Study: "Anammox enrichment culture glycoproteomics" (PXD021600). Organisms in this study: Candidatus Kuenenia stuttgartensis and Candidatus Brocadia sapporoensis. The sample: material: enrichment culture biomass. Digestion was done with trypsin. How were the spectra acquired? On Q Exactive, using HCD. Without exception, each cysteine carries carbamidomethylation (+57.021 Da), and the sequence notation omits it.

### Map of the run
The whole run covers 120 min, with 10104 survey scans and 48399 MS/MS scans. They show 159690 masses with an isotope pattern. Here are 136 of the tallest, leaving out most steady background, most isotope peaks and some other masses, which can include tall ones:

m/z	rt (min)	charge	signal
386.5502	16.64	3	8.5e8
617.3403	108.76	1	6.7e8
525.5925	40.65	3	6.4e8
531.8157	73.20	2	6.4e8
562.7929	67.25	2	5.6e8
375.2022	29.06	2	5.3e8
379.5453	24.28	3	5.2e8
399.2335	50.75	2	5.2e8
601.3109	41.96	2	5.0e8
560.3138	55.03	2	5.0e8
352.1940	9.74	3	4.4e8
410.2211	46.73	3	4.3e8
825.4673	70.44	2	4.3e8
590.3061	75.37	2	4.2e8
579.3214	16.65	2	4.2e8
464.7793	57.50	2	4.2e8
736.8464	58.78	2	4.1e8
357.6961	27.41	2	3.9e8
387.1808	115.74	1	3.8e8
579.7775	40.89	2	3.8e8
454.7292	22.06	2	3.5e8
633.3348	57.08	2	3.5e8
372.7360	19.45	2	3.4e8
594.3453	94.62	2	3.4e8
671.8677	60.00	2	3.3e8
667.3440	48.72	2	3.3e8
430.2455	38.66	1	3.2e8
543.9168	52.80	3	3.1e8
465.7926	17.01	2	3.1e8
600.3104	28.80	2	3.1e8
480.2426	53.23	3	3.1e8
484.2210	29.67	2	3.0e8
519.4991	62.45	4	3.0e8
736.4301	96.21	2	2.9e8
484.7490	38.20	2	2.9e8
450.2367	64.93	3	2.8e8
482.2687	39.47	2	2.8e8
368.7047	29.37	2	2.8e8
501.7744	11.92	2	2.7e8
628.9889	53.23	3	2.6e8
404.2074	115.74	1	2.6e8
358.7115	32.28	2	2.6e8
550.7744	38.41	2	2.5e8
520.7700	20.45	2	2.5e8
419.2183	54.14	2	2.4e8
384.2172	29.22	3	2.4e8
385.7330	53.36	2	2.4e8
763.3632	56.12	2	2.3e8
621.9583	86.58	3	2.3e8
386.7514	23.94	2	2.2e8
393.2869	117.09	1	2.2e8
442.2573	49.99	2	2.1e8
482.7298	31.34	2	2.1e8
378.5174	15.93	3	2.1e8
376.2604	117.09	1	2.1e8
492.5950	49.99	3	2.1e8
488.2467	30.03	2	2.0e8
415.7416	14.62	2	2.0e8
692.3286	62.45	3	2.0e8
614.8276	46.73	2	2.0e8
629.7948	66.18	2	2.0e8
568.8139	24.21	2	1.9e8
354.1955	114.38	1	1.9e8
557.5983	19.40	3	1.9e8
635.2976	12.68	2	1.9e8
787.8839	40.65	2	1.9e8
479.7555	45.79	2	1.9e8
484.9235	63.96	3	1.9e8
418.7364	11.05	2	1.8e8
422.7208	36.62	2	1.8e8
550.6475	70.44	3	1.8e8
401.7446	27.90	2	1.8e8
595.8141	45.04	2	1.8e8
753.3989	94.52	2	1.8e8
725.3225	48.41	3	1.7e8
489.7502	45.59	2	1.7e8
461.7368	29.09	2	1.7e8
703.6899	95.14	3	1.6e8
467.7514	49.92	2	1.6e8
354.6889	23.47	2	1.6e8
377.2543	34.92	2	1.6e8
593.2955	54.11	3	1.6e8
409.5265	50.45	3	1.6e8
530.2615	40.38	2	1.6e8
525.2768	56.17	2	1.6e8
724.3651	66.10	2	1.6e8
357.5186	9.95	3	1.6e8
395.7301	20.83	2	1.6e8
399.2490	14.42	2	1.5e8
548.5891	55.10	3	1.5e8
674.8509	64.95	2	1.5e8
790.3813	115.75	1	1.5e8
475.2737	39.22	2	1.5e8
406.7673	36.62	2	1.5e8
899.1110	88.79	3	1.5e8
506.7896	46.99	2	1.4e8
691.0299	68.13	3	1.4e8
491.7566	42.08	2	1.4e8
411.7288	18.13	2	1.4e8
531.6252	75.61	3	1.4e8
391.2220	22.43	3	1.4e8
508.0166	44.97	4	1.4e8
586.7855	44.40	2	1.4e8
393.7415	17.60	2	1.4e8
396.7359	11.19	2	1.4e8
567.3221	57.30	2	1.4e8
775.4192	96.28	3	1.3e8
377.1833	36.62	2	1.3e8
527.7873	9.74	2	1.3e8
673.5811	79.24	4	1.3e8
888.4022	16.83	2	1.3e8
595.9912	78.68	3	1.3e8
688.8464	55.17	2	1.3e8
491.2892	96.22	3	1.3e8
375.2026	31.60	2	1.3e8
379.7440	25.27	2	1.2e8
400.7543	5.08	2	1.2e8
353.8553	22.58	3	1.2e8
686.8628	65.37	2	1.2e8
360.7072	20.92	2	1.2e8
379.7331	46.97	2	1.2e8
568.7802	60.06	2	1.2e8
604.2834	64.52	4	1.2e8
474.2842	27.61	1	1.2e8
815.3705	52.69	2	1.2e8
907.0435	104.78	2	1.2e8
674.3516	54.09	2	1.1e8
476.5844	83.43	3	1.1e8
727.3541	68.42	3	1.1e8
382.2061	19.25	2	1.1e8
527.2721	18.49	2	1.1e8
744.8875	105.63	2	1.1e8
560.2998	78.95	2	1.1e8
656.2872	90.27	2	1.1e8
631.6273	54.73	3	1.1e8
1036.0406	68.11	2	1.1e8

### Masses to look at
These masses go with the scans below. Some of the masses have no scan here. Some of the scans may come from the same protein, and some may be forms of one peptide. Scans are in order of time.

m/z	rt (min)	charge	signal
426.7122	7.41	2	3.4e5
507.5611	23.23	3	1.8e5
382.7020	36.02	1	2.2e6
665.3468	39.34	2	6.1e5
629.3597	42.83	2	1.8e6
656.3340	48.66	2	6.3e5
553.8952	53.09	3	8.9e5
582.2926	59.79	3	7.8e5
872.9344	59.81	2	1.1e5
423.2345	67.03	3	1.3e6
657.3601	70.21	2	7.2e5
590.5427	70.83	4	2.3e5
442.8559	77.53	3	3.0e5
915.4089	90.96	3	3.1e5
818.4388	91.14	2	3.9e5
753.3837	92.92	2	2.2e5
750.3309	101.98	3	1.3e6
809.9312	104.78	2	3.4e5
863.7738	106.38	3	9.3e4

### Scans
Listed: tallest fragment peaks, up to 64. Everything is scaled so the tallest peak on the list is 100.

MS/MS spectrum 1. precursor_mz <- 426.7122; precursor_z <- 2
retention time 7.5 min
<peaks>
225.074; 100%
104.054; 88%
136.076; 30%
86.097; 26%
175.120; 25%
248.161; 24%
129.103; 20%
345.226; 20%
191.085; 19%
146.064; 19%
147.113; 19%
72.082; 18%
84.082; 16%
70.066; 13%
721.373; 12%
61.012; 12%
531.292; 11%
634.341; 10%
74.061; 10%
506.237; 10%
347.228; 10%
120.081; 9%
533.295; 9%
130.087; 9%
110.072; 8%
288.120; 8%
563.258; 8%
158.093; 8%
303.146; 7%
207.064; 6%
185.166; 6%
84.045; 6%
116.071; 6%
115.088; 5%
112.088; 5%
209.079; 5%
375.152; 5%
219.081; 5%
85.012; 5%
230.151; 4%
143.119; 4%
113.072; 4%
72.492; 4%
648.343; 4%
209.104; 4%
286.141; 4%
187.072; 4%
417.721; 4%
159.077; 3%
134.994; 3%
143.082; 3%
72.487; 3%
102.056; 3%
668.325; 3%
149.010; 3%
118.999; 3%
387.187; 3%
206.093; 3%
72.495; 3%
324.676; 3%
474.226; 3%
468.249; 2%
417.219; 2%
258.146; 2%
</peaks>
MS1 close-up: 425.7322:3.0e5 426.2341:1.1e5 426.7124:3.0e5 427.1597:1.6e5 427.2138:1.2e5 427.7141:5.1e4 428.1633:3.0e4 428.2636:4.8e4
Candidate: MSTGEVTK - 99%
Protein: DUF1858 domain-containing protein (KsCSTR_40870, Q1Q7J5, Kuenenia stuttgartiensis)
Matched peaks: 147.113 is y1 +K, 248.161 is y2 +T, 347.228 is y3 +V, 533.295 is y5 +GE, 634.341 is y6 +T, 721.373 is y7 +S, 219.081 is b2 +MS, 129.103 is y1-H2O, 130.087 is y1-NH3, 230.151 is y2-H2O, 258.146 is y5-H2O^2+, 191.085 is a2, 286.141 is internal GEV, 288.120 is internal TGE, 375.152 is internal STGE, 387.187 is internal TGEV, 72.082 is V immonium, 74.061 is T immonium, 84.045 is E-H2O immonium, 84.082 is K-NH3 immonium, 102.056 is E immonium, 104.054 is M immonium
Another precursor seems to contribute: YRADGIR, charge 2, m/z 425.73; its peaks: 175.120 is y1, 345.226 is y3, 506.237 is b4, 531.292 is y5, 563.258 is b5

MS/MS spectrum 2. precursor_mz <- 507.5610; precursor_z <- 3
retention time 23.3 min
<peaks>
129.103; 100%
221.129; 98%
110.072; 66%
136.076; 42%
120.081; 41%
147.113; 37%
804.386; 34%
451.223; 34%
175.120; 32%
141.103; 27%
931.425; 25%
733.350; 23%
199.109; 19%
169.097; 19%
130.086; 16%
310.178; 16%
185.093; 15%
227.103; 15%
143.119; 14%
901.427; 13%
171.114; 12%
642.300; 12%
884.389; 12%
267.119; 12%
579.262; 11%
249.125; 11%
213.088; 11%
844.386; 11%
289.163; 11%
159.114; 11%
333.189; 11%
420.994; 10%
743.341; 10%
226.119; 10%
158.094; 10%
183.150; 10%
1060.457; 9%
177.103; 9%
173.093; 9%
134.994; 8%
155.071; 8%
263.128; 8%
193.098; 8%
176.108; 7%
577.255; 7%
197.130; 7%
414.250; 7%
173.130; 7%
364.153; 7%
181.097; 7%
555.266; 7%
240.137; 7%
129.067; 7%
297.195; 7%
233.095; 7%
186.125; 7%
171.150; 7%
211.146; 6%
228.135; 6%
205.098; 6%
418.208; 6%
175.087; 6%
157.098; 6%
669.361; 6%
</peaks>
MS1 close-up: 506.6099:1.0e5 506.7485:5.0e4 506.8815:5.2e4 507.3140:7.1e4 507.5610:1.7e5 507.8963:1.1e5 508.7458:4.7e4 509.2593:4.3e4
Candidate: TFDPESTTSHENR - 99%
Protein: Rubrerythrin diiron-binding domain-containing protein (KsCSTR_03200, Q1PY01, Kuenenia stuttgartiensis)
Matched peaks: 175.120 is y1 +R, 289.163 is y2 +N, 418.208 is y3 +E, 555.266 is y4 +H, 642.300 is y5 +S, 743.341 is y6 +T, 844.386 is y7 +T, 931.425 is y8 +S, 1060.457 is y9 +E, 579.262 is y10^2+ +P, 249.125 is b2 +TF, 364.153 is b3 +D, 158.094 is y1-NH3, 221.129 is a2, 110.072 is H immonium, 120.081 is F immonium

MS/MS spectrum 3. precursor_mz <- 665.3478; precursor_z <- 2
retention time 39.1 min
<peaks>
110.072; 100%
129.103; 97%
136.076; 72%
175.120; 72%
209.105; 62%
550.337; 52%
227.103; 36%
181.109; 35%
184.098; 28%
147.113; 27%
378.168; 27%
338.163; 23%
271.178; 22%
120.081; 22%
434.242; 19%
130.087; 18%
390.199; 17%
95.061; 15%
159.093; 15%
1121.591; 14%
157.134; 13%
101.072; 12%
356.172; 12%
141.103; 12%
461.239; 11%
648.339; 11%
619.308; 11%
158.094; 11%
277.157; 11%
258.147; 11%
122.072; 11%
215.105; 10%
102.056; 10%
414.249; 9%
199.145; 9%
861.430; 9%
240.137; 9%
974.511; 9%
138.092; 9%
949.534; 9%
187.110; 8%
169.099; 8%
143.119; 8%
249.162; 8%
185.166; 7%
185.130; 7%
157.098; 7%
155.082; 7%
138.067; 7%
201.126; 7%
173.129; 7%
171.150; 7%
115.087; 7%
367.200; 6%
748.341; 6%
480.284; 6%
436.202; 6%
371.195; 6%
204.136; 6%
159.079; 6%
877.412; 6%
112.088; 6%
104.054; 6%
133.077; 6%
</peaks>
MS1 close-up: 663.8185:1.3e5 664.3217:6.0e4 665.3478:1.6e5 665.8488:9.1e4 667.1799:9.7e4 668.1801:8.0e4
Candidate: HAFLLESAAGGEK - 99%
Protein: Anthranilate synthase component 1 (trpE, Q1PZV4, Kuenenia stuttgartiensis)
Matched peaks: 147.113 is y1 +K, 390.199 is y4 +GGE, 461.239 is y5 +A, 619.308 is y7 +SA, 748.341 is y8 +E, 861.430 is y9 +L, 974.511 is y10 +L, 1121.591 is y11 +F, 209.105 is b2 +HA, 356.172 is b3 +F, 129.103 is y1-H2O, 130.087 is y1-NH3, 258.147 is y2-H2O, 338.163 is b3-H2O, 181.109 is a2, 102.056 is E immonium, 110.072 is H immonium, 120.081 is F immonium

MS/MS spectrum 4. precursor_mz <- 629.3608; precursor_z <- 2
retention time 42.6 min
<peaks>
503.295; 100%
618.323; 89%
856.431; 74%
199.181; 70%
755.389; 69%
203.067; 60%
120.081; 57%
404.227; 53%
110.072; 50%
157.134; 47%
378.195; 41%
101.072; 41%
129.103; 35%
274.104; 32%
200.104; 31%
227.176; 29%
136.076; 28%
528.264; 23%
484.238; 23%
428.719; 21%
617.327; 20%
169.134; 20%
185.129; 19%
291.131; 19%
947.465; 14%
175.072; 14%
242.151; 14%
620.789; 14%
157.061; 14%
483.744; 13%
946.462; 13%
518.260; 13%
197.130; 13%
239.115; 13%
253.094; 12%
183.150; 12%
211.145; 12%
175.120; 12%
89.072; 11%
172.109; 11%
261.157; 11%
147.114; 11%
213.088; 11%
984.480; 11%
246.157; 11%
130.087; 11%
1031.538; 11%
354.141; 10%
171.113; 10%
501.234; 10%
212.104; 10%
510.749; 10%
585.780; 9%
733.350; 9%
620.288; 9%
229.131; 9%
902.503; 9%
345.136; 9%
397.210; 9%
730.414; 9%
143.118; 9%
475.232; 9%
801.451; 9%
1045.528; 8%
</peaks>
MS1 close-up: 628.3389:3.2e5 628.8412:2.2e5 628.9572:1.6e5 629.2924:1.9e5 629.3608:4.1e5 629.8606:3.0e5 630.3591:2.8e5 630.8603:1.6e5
Candidate: ILETAIVQENK - 90%
Protein: Rubrerythrin diiron-binding domain-containing protein (KsCSTR_03200, Q1PY01, Kuenenia stuttgartiensis)
Matched peaks: 147.114 is y1 +K, 261.157 is y2 +N, 518.260 is y4 +QE, 617.327 is y5 +V, 730.414 is y6 +I, 801.451 is y7 +A, 902.503 is y8 +T, 1031.538 is y9 +E, 227.176 is b2 +IL, 129.103 is y1-H2O, 130.087 is y1-NH3, 501.234 is y4-NH3, 199.181 is a2, 101.072 is Q immonium

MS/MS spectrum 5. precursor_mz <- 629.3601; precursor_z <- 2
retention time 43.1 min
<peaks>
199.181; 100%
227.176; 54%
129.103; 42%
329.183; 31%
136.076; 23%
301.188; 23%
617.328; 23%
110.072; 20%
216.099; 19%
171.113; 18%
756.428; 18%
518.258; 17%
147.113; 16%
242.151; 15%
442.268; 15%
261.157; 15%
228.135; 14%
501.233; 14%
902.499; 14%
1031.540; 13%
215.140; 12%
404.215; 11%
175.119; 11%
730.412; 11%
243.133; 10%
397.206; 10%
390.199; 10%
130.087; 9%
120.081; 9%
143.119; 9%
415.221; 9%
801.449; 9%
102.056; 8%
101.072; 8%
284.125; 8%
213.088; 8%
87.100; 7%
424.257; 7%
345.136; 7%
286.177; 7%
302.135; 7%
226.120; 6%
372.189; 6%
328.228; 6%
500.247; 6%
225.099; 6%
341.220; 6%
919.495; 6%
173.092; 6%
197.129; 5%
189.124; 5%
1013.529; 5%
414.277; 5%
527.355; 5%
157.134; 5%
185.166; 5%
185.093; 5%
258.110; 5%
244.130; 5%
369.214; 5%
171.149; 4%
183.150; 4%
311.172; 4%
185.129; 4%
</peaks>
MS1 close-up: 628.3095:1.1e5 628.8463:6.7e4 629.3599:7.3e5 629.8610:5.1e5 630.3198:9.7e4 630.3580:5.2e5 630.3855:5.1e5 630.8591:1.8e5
The same precursor as scan 4 and at about the same time. The peaks in common include that scan's y1, y2, y4, y5, y6, y7, y8 and y9.
Candidate: ILETAIVQENK - 99%
Protein: Rubrerythrin diiron-binding domain-containing protein (KsCSTR_03200, Q1PY01, Kuenenia stuttgartiensis)
Matched peaks: 147.113 is y1 +K, 261.157 is y2 +N, 390.199 is y3 +E, 518.258 is y4 +Q, 617.328 is y5 +V, 730.412 is y6 +I, 801.449 is y7 +A, 902.499 is y8 +T, 1031.540 is y9 +E, 227.176 is b2 +IL, 129.103 is y1-H2O, 130.087 is y1-NH3, 244.130 is y2-NH3, 372.189 is y3-H2O, 500.247 is y4-H2O, 501.233 is y4-NH3, 1013.529 is y9-H2O, 199.181 is a2, 328.228 is a3, 157.134 is internal AI-CO, 173.092 is internal TA, 185.129 is internal AI, 215.140 is internal LE-CO, 228.135 is internal VQ, 243.133 is internal LE, 258.110 is internal QE, 284.125 is internal ETA-H2O, 286.177 is internal TAI, 302.135 is internal ETA, 341.220 is internal IVQ, 415.221 is internal LETA, 101.072 is Q immonium, 102.056 is E immonium

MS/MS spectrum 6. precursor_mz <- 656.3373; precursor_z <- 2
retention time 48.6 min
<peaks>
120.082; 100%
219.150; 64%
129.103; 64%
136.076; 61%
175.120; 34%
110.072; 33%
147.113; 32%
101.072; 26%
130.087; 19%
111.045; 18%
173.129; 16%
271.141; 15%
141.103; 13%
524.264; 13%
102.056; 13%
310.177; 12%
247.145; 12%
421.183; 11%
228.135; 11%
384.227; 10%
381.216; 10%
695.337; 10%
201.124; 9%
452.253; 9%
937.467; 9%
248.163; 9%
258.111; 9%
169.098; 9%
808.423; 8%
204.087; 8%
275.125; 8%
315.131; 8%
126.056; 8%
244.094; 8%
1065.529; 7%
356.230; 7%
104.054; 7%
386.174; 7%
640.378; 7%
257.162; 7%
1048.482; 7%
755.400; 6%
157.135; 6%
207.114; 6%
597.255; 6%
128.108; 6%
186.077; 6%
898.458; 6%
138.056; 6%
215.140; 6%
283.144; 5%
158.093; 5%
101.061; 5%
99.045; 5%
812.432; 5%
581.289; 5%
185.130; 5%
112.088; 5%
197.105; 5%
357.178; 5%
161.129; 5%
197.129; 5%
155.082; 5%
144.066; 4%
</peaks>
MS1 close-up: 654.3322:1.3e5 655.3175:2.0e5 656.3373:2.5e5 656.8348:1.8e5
Candidate: FVQELNEAAYK - 99%
Protein: DUF1858 domain-containing protein (KsCSTR_40870, Q1Q7J5, Kuenenia stuttgartiensis)
Matched peaks: 147.113 is y1 +K, 310.177 is y2 +Y, 381.216 is y3 +A, 452.253 is y4 +A, 581.289 is y5 +E, 695.337 is y6 +N, 808.423 is y7 +L, 937.467 is y8 +E, 1065.529 is y9 +Q, 247.145 is b2 +FV, 129.103 is y1-H2O, 130.087 is y1-NH3, 524.264 is y9-H2O^2+, 219.150 is a2, 228.135 is internal VQ, 244.094 is internal NE, 258.111 is internal QE, 315.131 is internal NEA, 357.178 is internal VQE, 101.072 is Q immonium, 102.056 is E immonium, 120.082 is F immonium, 136.076 is Y immonium

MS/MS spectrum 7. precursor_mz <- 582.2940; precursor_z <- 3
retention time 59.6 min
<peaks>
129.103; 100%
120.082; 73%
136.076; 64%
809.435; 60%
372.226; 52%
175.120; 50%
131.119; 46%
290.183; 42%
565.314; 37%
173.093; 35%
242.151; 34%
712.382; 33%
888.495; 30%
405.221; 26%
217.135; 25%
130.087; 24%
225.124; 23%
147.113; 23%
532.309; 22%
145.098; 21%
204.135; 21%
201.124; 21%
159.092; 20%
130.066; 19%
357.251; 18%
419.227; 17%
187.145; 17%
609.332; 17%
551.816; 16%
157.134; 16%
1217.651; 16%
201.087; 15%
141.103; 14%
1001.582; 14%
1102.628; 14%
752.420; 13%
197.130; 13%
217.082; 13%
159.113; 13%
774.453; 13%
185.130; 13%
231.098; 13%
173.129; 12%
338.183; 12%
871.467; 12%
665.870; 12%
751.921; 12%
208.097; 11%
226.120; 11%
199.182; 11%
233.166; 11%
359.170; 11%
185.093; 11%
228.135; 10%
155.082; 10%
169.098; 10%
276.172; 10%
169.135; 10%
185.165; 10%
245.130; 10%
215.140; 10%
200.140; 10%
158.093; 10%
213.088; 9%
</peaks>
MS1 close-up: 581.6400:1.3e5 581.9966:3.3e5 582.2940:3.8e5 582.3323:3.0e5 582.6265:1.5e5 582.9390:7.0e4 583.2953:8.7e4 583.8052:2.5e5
Candidate: FKTETEAEPFNIYR - 90%
Protein: Anthranilate synthase component 1 (trpE, Q1PZV4, Kuenenia stuttgartiensis)
Matched peaks: 175.120 is y1 +R, 338.183 is y2 +Y, 565.314 is y4 +NI, 712.382 is y5 +F, 809.435 is y6 +P, 405.221 is y6^2+, 276.172 is b2 +FK, 158.093 is y1-NH3, 120.082 is F immonium, 136.076 is Y immonium

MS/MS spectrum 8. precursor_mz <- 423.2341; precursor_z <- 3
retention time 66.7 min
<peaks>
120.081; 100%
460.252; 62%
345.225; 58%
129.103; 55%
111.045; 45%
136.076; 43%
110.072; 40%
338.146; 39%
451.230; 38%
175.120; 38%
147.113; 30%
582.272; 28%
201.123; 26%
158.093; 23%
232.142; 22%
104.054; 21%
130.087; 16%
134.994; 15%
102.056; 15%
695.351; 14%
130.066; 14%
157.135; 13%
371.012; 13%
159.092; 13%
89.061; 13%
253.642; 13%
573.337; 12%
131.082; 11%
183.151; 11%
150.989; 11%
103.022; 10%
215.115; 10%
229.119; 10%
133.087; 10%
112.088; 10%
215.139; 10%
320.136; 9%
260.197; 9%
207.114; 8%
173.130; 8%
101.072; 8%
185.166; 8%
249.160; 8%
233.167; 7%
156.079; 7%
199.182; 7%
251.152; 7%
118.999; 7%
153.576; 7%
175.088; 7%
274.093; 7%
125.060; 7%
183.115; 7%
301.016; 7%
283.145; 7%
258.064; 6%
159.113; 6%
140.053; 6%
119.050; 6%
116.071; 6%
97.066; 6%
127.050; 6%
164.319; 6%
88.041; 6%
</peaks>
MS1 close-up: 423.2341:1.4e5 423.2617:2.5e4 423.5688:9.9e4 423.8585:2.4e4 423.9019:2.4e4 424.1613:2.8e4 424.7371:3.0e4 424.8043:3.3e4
Candidate: AEHIMLLDLGR - 99%
Protein: Anthranilate synthase component 1 (trpE, Q1PZV4, Kuenenia stuttgartiensis)
Matched peaks: 175.120 is y1 +R, 232.142 is y2 +G, 345.225 is y3 +L, 460.252 is y4 +D, 573.337 is y5 +L, 338.146 is b3 +AEH, 451.230 is b4 +I, 582.272 is b5 +M, 695.351 is b6 +L, 158.093 is y1-NH3, 215.115 is y2-NH3, 320.136 is b3-H2O, 88.041 is D immonium, 102.056 is E immonium, 104.054 is M immonium, 110.072 is H immonium, 112.088 is R-NH3 immonium

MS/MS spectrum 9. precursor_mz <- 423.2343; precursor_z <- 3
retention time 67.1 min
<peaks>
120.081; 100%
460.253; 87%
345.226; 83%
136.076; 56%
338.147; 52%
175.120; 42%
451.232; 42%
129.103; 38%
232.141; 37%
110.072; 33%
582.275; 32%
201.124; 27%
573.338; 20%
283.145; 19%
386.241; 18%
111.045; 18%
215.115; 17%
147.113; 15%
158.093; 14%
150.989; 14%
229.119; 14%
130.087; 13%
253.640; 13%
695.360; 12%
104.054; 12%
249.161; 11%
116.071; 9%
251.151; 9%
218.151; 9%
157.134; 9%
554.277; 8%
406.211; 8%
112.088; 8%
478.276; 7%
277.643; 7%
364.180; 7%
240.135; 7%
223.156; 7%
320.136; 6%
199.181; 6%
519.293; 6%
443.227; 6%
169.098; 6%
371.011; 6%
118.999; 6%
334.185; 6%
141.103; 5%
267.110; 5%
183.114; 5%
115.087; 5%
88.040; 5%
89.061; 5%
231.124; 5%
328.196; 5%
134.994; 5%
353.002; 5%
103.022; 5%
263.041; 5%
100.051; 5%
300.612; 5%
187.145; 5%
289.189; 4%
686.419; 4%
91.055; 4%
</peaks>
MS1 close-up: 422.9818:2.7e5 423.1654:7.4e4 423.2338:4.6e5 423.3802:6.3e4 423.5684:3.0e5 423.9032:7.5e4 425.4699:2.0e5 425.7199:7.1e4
The same precursor as scan 8 and at about the same time. Recurring here: scan 8's b4, b5, b6, y1, y2, y3, y4 and y5.
Candidate: AEHIMLLDLGR - 99%
Protein: Anthranilate synthase component 1 (trpE, Q1PZV4, Kuenenia stuttgartiensis)
Matched peaks: 175.120 is y1 +R, 232.141 is y2 +G, 345.226 is y3 +L, 460.253 is y4 +D, 573.338 is y5 +L, 686.419 is y6 +L, 338.147 is b3 +AEH, 451.232 is b4 +I, 582.275 is b5 +M, 695.360 is b6 +L, 158.093 is y1-NH3, 215.115 is y2-NH3, 328.196 is y3-NH3, 443.227 is y4-NH3, 320.136 is b3-H2O, 554.277 is a5, 201.124 is internal LD-CO, 223.156 is internal HI-CO, 229.119 is internal LD, 251.151 is internal HI, 267.110 is internal EH, 88.040 is D immonium, 104.054 is M immonium, 110.072 is H immonium, 112.088 is R-NH3 immonium

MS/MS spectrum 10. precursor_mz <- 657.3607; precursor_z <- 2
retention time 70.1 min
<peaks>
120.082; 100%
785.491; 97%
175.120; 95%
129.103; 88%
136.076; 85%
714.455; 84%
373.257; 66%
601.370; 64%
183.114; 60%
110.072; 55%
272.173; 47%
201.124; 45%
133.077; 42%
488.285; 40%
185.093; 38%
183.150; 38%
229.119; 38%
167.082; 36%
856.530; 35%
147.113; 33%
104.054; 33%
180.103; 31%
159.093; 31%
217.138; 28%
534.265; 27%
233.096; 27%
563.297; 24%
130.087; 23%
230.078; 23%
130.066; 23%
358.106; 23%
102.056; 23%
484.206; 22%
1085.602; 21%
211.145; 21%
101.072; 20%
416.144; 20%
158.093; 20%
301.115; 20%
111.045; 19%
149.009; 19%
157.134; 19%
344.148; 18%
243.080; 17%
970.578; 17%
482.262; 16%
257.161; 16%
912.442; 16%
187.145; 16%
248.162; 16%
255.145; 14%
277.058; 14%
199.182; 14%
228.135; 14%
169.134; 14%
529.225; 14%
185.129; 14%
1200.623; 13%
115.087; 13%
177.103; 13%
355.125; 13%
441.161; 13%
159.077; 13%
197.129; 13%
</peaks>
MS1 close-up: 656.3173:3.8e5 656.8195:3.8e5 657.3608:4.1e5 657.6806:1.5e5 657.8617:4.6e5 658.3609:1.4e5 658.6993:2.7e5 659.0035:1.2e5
Candidate: LDDNAALIDVVR - 99%
Protein: Rubrerythrin diiron-binding domain-containing protein (KsCSTR_03200, Q1PY01, Kuenenia stuttgartiensis)
Matched peaks: 175.120 is y1 +R, 373.257 is y3 +VV, 488.285 is y4 +D, 601.370 is y5 +I, 714.455 is y6 +L, 785.491 is y7 +A, 856.530 is y8 +A, 970.578 is y9 +N, 1085.602 is y10 +D, 1200.623 is y11 +D, 229.119 is b2 +LD, 344.148 is b3 +D, 529.225 is b5 +NA, 158.093 is y1-NH3, 257.161 is y2-NH3, 441.161 is b4-NH3, 201.124 is a2, 301.115 is internal DNA, 416.144 is internal DDNA

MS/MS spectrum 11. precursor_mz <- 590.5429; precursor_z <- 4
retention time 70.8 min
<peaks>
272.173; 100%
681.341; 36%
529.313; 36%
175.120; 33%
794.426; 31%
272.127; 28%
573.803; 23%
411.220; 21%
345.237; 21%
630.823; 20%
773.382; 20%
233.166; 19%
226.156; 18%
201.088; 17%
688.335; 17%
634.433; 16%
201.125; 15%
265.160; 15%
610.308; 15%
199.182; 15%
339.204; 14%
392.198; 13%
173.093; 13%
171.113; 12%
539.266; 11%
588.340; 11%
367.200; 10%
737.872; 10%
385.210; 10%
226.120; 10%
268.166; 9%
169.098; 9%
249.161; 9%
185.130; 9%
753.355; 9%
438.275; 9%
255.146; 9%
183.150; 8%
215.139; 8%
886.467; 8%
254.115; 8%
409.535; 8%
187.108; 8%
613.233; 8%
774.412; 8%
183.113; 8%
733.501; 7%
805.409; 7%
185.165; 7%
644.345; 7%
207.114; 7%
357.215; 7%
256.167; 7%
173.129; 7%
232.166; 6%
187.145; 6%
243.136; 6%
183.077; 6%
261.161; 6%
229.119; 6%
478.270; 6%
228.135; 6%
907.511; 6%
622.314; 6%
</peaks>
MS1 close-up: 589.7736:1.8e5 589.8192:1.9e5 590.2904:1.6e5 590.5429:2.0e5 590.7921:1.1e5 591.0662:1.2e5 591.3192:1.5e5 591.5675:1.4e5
Candidate: GLSDDEDEKLAGELIEDPKER as its M+1 isotope - 90%
Protein: Anthranilate synthase component 1 (trpE, Q1PZV4, Kuenenia stuttgartiensis)
Matched peaks: 175.120 is y1 +R, 529.313 is y4 +PKE, 265.160 is y4^2+, 644.345 is y5 +D, 773.382 is y6 +E, 886.467 is y7 +I, 171.113 is b2 +GL

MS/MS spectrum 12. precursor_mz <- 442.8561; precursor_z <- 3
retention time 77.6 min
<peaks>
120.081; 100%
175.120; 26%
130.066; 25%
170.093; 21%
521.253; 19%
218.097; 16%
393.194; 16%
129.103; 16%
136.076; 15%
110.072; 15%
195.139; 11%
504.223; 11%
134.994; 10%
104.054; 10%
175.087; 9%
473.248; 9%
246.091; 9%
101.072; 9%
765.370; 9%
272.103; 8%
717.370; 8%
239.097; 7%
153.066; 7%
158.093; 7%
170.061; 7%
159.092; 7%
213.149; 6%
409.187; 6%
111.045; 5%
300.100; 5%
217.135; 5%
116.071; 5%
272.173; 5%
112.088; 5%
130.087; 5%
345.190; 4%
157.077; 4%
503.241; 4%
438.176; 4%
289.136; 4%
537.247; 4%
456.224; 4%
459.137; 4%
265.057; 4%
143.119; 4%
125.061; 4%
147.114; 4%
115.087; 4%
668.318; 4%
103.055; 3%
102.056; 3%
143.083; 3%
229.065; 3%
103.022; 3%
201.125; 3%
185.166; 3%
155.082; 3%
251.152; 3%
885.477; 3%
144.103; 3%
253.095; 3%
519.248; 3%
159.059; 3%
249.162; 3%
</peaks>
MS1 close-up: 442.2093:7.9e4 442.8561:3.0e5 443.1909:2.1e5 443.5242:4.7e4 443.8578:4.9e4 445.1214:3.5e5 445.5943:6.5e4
Candidate: unknown

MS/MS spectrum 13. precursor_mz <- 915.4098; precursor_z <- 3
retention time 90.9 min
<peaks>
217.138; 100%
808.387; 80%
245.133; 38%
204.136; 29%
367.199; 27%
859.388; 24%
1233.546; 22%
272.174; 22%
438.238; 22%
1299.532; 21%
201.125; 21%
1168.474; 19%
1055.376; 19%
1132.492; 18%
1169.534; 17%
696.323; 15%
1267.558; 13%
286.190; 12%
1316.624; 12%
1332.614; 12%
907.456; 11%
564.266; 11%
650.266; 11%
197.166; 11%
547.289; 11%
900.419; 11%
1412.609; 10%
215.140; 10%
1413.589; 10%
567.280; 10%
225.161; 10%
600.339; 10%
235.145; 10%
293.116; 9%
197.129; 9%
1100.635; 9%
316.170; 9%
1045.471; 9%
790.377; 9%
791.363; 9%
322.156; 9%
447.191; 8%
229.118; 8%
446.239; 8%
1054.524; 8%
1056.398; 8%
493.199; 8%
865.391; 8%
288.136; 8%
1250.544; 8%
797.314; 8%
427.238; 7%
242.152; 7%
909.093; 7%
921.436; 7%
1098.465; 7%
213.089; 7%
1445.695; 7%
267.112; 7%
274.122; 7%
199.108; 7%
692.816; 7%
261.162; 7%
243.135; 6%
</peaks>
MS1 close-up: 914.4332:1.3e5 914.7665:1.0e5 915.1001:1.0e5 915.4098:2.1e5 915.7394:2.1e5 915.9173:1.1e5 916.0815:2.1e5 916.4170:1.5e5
Candidate: LMADSEQEHEEIVTSWYEEAYGK - 99%
Protein: Rubrerythrin diiron-binding domain-containing protein (KsCSTR_03200, Q1PY01, Kuenenia stuttgartiensis)
Matched peaks: 204.136 is y2 +GK, 367.199 is y3 +Y, 438.238 is y4 +A, 567.280 is y5 +E, 696.323 is y6 +E, 859.388 is y7 +Y, 1045.471 is y8 +W, 1132.492 is y9 +S, 1233.546 is y10 +T, 1332.614 is y11 +V, 1445.695 is y12 +I, 1250.544 is y21^2+, 245.133 is b2 +LM, 316.170 is b3 +A, 1299.532 is b11, 650.266 is b11^2+, 1412.609 is b12 +I, 217.138 is a2, 201.125 is internal VT, 215.140 is internal EI-CO, 243.135 is internal EI, 267.112 is internal EH, 274.122 is internal SW, 293.116 is internal YE, 493.199 is internal YEEA

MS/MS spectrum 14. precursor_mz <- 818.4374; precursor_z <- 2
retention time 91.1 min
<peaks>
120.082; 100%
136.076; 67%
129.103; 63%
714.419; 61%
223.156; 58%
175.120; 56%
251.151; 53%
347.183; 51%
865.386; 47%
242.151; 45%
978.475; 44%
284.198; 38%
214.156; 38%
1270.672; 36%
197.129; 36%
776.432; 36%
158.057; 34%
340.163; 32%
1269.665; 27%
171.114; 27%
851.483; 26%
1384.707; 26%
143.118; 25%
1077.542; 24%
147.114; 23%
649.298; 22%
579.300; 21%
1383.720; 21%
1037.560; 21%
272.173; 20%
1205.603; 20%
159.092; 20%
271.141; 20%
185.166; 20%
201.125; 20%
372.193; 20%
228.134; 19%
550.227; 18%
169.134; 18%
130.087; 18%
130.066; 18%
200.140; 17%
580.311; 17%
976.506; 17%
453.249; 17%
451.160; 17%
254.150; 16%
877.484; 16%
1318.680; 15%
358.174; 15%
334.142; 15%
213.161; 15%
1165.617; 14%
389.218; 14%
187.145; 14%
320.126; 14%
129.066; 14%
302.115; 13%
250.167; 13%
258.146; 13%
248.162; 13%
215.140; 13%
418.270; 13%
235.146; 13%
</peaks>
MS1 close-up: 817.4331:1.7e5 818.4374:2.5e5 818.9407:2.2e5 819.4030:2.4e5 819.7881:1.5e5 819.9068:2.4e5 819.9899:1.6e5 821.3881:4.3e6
Candidate: QLFADALTPVSAFQK - 90%
Protein: Anthranilate synthase component 1 (trpE, Q1PZV4, Kuenenia stuttgartiensis)
Matched peaks: 147.114 is y1 +K, 580.311 is y5, 776.432 is y7 +PV, 877.484 is y8 +T, 242.151 is b2 +QL, 389.218 is b3 +F, 129.103 is y1-H2O, 130.087 is y1-NH3, 258.146 is y2-NH3, 372.193 is b3-NH3, 214.156 is a2, 120.082 is F immonium

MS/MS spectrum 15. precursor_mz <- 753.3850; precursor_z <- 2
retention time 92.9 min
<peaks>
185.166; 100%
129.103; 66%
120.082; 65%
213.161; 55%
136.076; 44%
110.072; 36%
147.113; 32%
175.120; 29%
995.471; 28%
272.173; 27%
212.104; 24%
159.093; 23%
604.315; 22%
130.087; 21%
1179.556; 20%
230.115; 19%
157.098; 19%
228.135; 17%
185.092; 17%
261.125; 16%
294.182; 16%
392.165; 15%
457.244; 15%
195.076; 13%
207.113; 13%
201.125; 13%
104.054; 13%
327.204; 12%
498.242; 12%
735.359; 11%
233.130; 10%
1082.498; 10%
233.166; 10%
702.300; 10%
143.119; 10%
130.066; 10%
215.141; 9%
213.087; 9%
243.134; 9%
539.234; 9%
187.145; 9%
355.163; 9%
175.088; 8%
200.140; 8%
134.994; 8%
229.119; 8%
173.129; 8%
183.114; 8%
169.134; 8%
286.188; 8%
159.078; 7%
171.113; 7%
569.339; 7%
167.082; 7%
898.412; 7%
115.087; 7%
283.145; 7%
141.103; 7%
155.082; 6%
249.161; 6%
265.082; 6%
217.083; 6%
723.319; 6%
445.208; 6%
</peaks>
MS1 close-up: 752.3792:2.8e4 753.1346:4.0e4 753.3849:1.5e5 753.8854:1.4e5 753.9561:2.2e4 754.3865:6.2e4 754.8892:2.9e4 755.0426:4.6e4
Candidate: VINPSPYMFYFK - 99%
Protein: Anthranilate synthase component 1 (trpE, Q1PZV4, Kuenenia stuttgartiensis)
Matched peaks: 147.113 is y1 +K, 294.182 is y2 +F, 457.244 is y3 +Y, 604.315 is y4 +F, 735.359 is y5 +M, 898.412 is y6 +Y, 995.471 is y7 +P, 498.242 is y7^2+, 1082.498 is y8 +S, 1179.556 is y9 +P, 213.161 is b2 +VI, 327.204 is b3 +N, 129.103 is y1-H2O, 130.087 is y1-NH3, 185.166 is a2, 157.098 is internal PS-CO, 167.082 is internal PS-H2O, 185.092 is internal PS, 200.140 is internal IN-CO, 212.104 is internal NP, 228.135 is internal IN, 233.130 is internal PY-CO, 261.125 is internal PY, 392.165 is internal PYM, 445.208 is internal PSPY, 539.234 is internal PYMF, 702.300 is internal PYMFY, 723.319 is internal PSPYMF, 104.054 is M immonium, 120.082 is F immonium, 136.076 is Y immonium

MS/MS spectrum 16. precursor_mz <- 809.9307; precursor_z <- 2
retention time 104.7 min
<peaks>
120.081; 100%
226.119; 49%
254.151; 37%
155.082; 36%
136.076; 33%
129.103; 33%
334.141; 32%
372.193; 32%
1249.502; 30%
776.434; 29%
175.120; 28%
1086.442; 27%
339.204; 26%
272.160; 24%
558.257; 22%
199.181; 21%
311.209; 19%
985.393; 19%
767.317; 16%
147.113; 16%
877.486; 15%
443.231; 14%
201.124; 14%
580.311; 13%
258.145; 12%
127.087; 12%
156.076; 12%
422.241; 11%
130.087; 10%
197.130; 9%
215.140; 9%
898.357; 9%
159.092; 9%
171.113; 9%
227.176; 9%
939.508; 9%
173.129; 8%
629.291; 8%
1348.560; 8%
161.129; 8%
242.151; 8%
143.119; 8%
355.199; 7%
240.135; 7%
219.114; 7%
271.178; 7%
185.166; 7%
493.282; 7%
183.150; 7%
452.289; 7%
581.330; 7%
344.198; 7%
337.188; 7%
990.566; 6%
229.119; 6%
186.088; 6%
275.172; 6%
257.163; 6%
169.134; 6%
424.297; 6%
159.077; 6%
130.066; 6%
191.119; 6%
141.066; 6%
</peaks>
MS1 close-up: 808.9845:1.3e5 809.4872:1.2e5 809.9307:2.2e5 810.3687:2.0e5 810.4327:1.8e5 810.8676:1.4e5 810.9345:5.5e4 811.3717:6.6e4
Relative to scan 14, the neutral mass is about 17.01 Da lighter. The peaks in common include that scan's y1, y5, y7 and y8.
Candidate: [-17.0265]-QLFADALTPVSAFQK - 99%
Protein: Anthranilate synthase component 1 (trpE, Q1PZV4, Kuenenia stuttgartiensis)
Matched peaks: 147.113 is y1 +K, 275.172 is y2 +Q, 422.241 is y3 +F, 493.282 is y4 +A, 580.311 is y5 +S, 776.434 is y7 +PV, 877.486 is y8 +T, 990.566 is y9 +L, 372.193 is b3 +[-17.0265]-QLF, 443.231 is b4 +A, 558.257 is b5 +D, 629.291 is b6 +A, 129.103 is y1-H2O, 130.087 is y1-NH3, 257.163 is y2-H2O, 258.145 is y2-NH3, 197.130 is a2, 344.198 is a3, 334.141 is internal FAD, 355.199 is internal PVSA, 120.081 is F immonium
Another precursor seems to contribute: ASIVYTSMGMSMADR, charge 2, m/z 810.37; its peaks: 159.077 is b2, 175.120 is y1, 272.160 is b3, 767.317 is y7, 898.357 is y8, 985.393 is y9, 1086.442 is y10, 1249.502 is y11

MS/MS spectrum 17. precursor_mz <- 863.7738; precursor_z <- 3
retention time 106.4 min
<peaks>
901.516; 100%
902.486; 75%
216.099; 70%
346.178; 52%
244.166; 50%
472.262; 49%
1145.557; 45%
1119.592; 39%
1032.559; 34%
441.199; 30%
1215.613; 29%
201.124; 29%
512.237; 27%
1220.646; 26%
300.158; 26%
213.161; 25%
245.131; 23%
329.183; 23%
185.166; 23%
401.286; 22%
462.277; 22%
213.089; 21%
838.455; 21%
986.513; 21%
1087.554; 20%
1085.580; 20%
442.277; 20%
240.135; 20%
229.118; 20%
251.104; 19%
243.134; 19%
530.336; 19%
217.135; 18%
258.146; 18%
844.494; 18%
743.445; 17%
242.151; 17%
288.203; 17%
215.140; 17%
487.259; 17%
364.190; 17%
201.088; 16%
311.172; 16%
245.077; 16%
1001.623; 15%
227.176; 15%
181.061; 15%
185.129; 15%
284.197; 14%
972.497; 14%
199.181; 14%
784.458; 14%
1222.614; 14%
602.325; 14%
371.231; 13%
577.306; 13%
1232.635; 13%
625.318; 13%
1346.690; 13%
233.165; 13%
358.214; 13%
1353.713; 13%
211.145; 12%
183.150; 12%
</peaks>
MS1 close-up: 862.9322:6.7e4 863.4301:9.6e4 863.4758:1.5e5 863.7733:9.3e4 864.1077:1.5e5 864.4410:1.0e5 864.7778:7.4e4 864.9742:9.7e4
Candidate: YSILGSDPFLEFTSMGTNVEILR - 99%
Protein: Anthranilate synthase component 1 (trpE, Q1PZV4, Kuenenia stuttgartiensis)
Matched peaks: 288.203 is y2 +LR, 401.286 is y3 +I, 530.336 is y4 +E, 743.445 is y6 +NV, 844.494 is y7 +T, 901.516 is y8 +G, 1032.559 is y9 +M, 1119.592 is y10 +S, 1220.646 is y11 +T, 251.104 is b2 +YS, 364.190 is b3 +I, 1222.614 is b11, 346.178 is b3-H2O, 240.135 is internal LGS-H2O, 258.146 is internal LGS, 284.197 is internal ILG, 358.214 is internal PFL, 371.231 is internal SILG, 487.259 is internal PFLE

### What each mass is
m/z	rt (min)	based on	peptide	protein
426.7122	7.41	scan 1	MSTGEVTK	DUF1858 domain-containing protein (Q1Q7J5)
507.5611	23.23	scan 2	TFDPESTTSHENR	Rubrerythrin diiron-binding domain-containing protein (Q1PY01)
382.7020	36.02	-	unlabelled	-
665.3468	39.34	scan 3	HAFLLESAAGGEK	trpE
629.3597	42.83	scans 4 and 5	ILETAIVQENK	Rubrerythrin diiron-binding domain-containing protein (Q1PY01)
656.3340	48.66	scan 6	FVQELNEAAYK	DUF1858 domain-containing protein (Q1Q7J5)
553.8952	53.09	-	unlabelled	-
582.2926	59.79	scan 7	FKTETEAEPFNIYR	trpE
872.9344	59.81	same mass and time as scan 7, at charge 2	FKTETEAEPFNIYR	trpE
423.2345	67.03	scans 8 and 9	AEHIMLLDLGR	trpE
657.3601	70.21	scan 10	LDDNAALIDVVR	Rubrerythrin diiron-binding domain-containing protein (Q1PY01)
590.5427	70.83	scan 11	GLSDDEDEKLAGELIEDPKER as its M+1 isotope	trpE
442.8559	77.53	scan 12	unlabelled	-
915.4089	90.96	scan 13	LMADSEQEHEEIVTSWYEEAYGK	Rubrerythrin diiron-binding domain-containing protein (Q1PY01)
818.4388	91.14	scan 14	QLFADALTPVSAFQK	trpE
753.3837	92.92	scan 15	VINPSPYMFYFK	trpE
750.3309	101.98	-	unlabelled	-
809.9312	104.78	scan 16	[-17.0265]-QLFADALTPVSAFQK	trpE
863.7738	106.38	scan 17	YSILGSDPFLEFTSMGTNVEILR	trpE

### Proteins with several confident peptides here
- Scans 1 and 6: 2 peptides of DUF1858 domain-containing protein (KsCSTR_40870, Q1Q7J5, Kuenenia stuttgartiensis). These scans cover residues 11-18 and 60-70 of its 75 residues.
- Scans 2, 4, 5, 10 and 13: 4 peptides of Rubrerythrin diiron-binding domain-containing protein (KsCSTR_03200, Q1PY01, Kuenenia stuttgartiensis). These scans cover residues 12-22, 45-80 and 86-97 of its 163 residues.
- Scans 3, 7, 8, 9, 11, 14, 15, 16 and 17: 7 peptides of Anthranilate synthase component 1 (trpE, Q1PZV4, Kuenenia stuttgartiensis). These scans cover residues 26-40, 46-58, 62-84, 255-268, 272-283 and 317-348 of its 495 residues.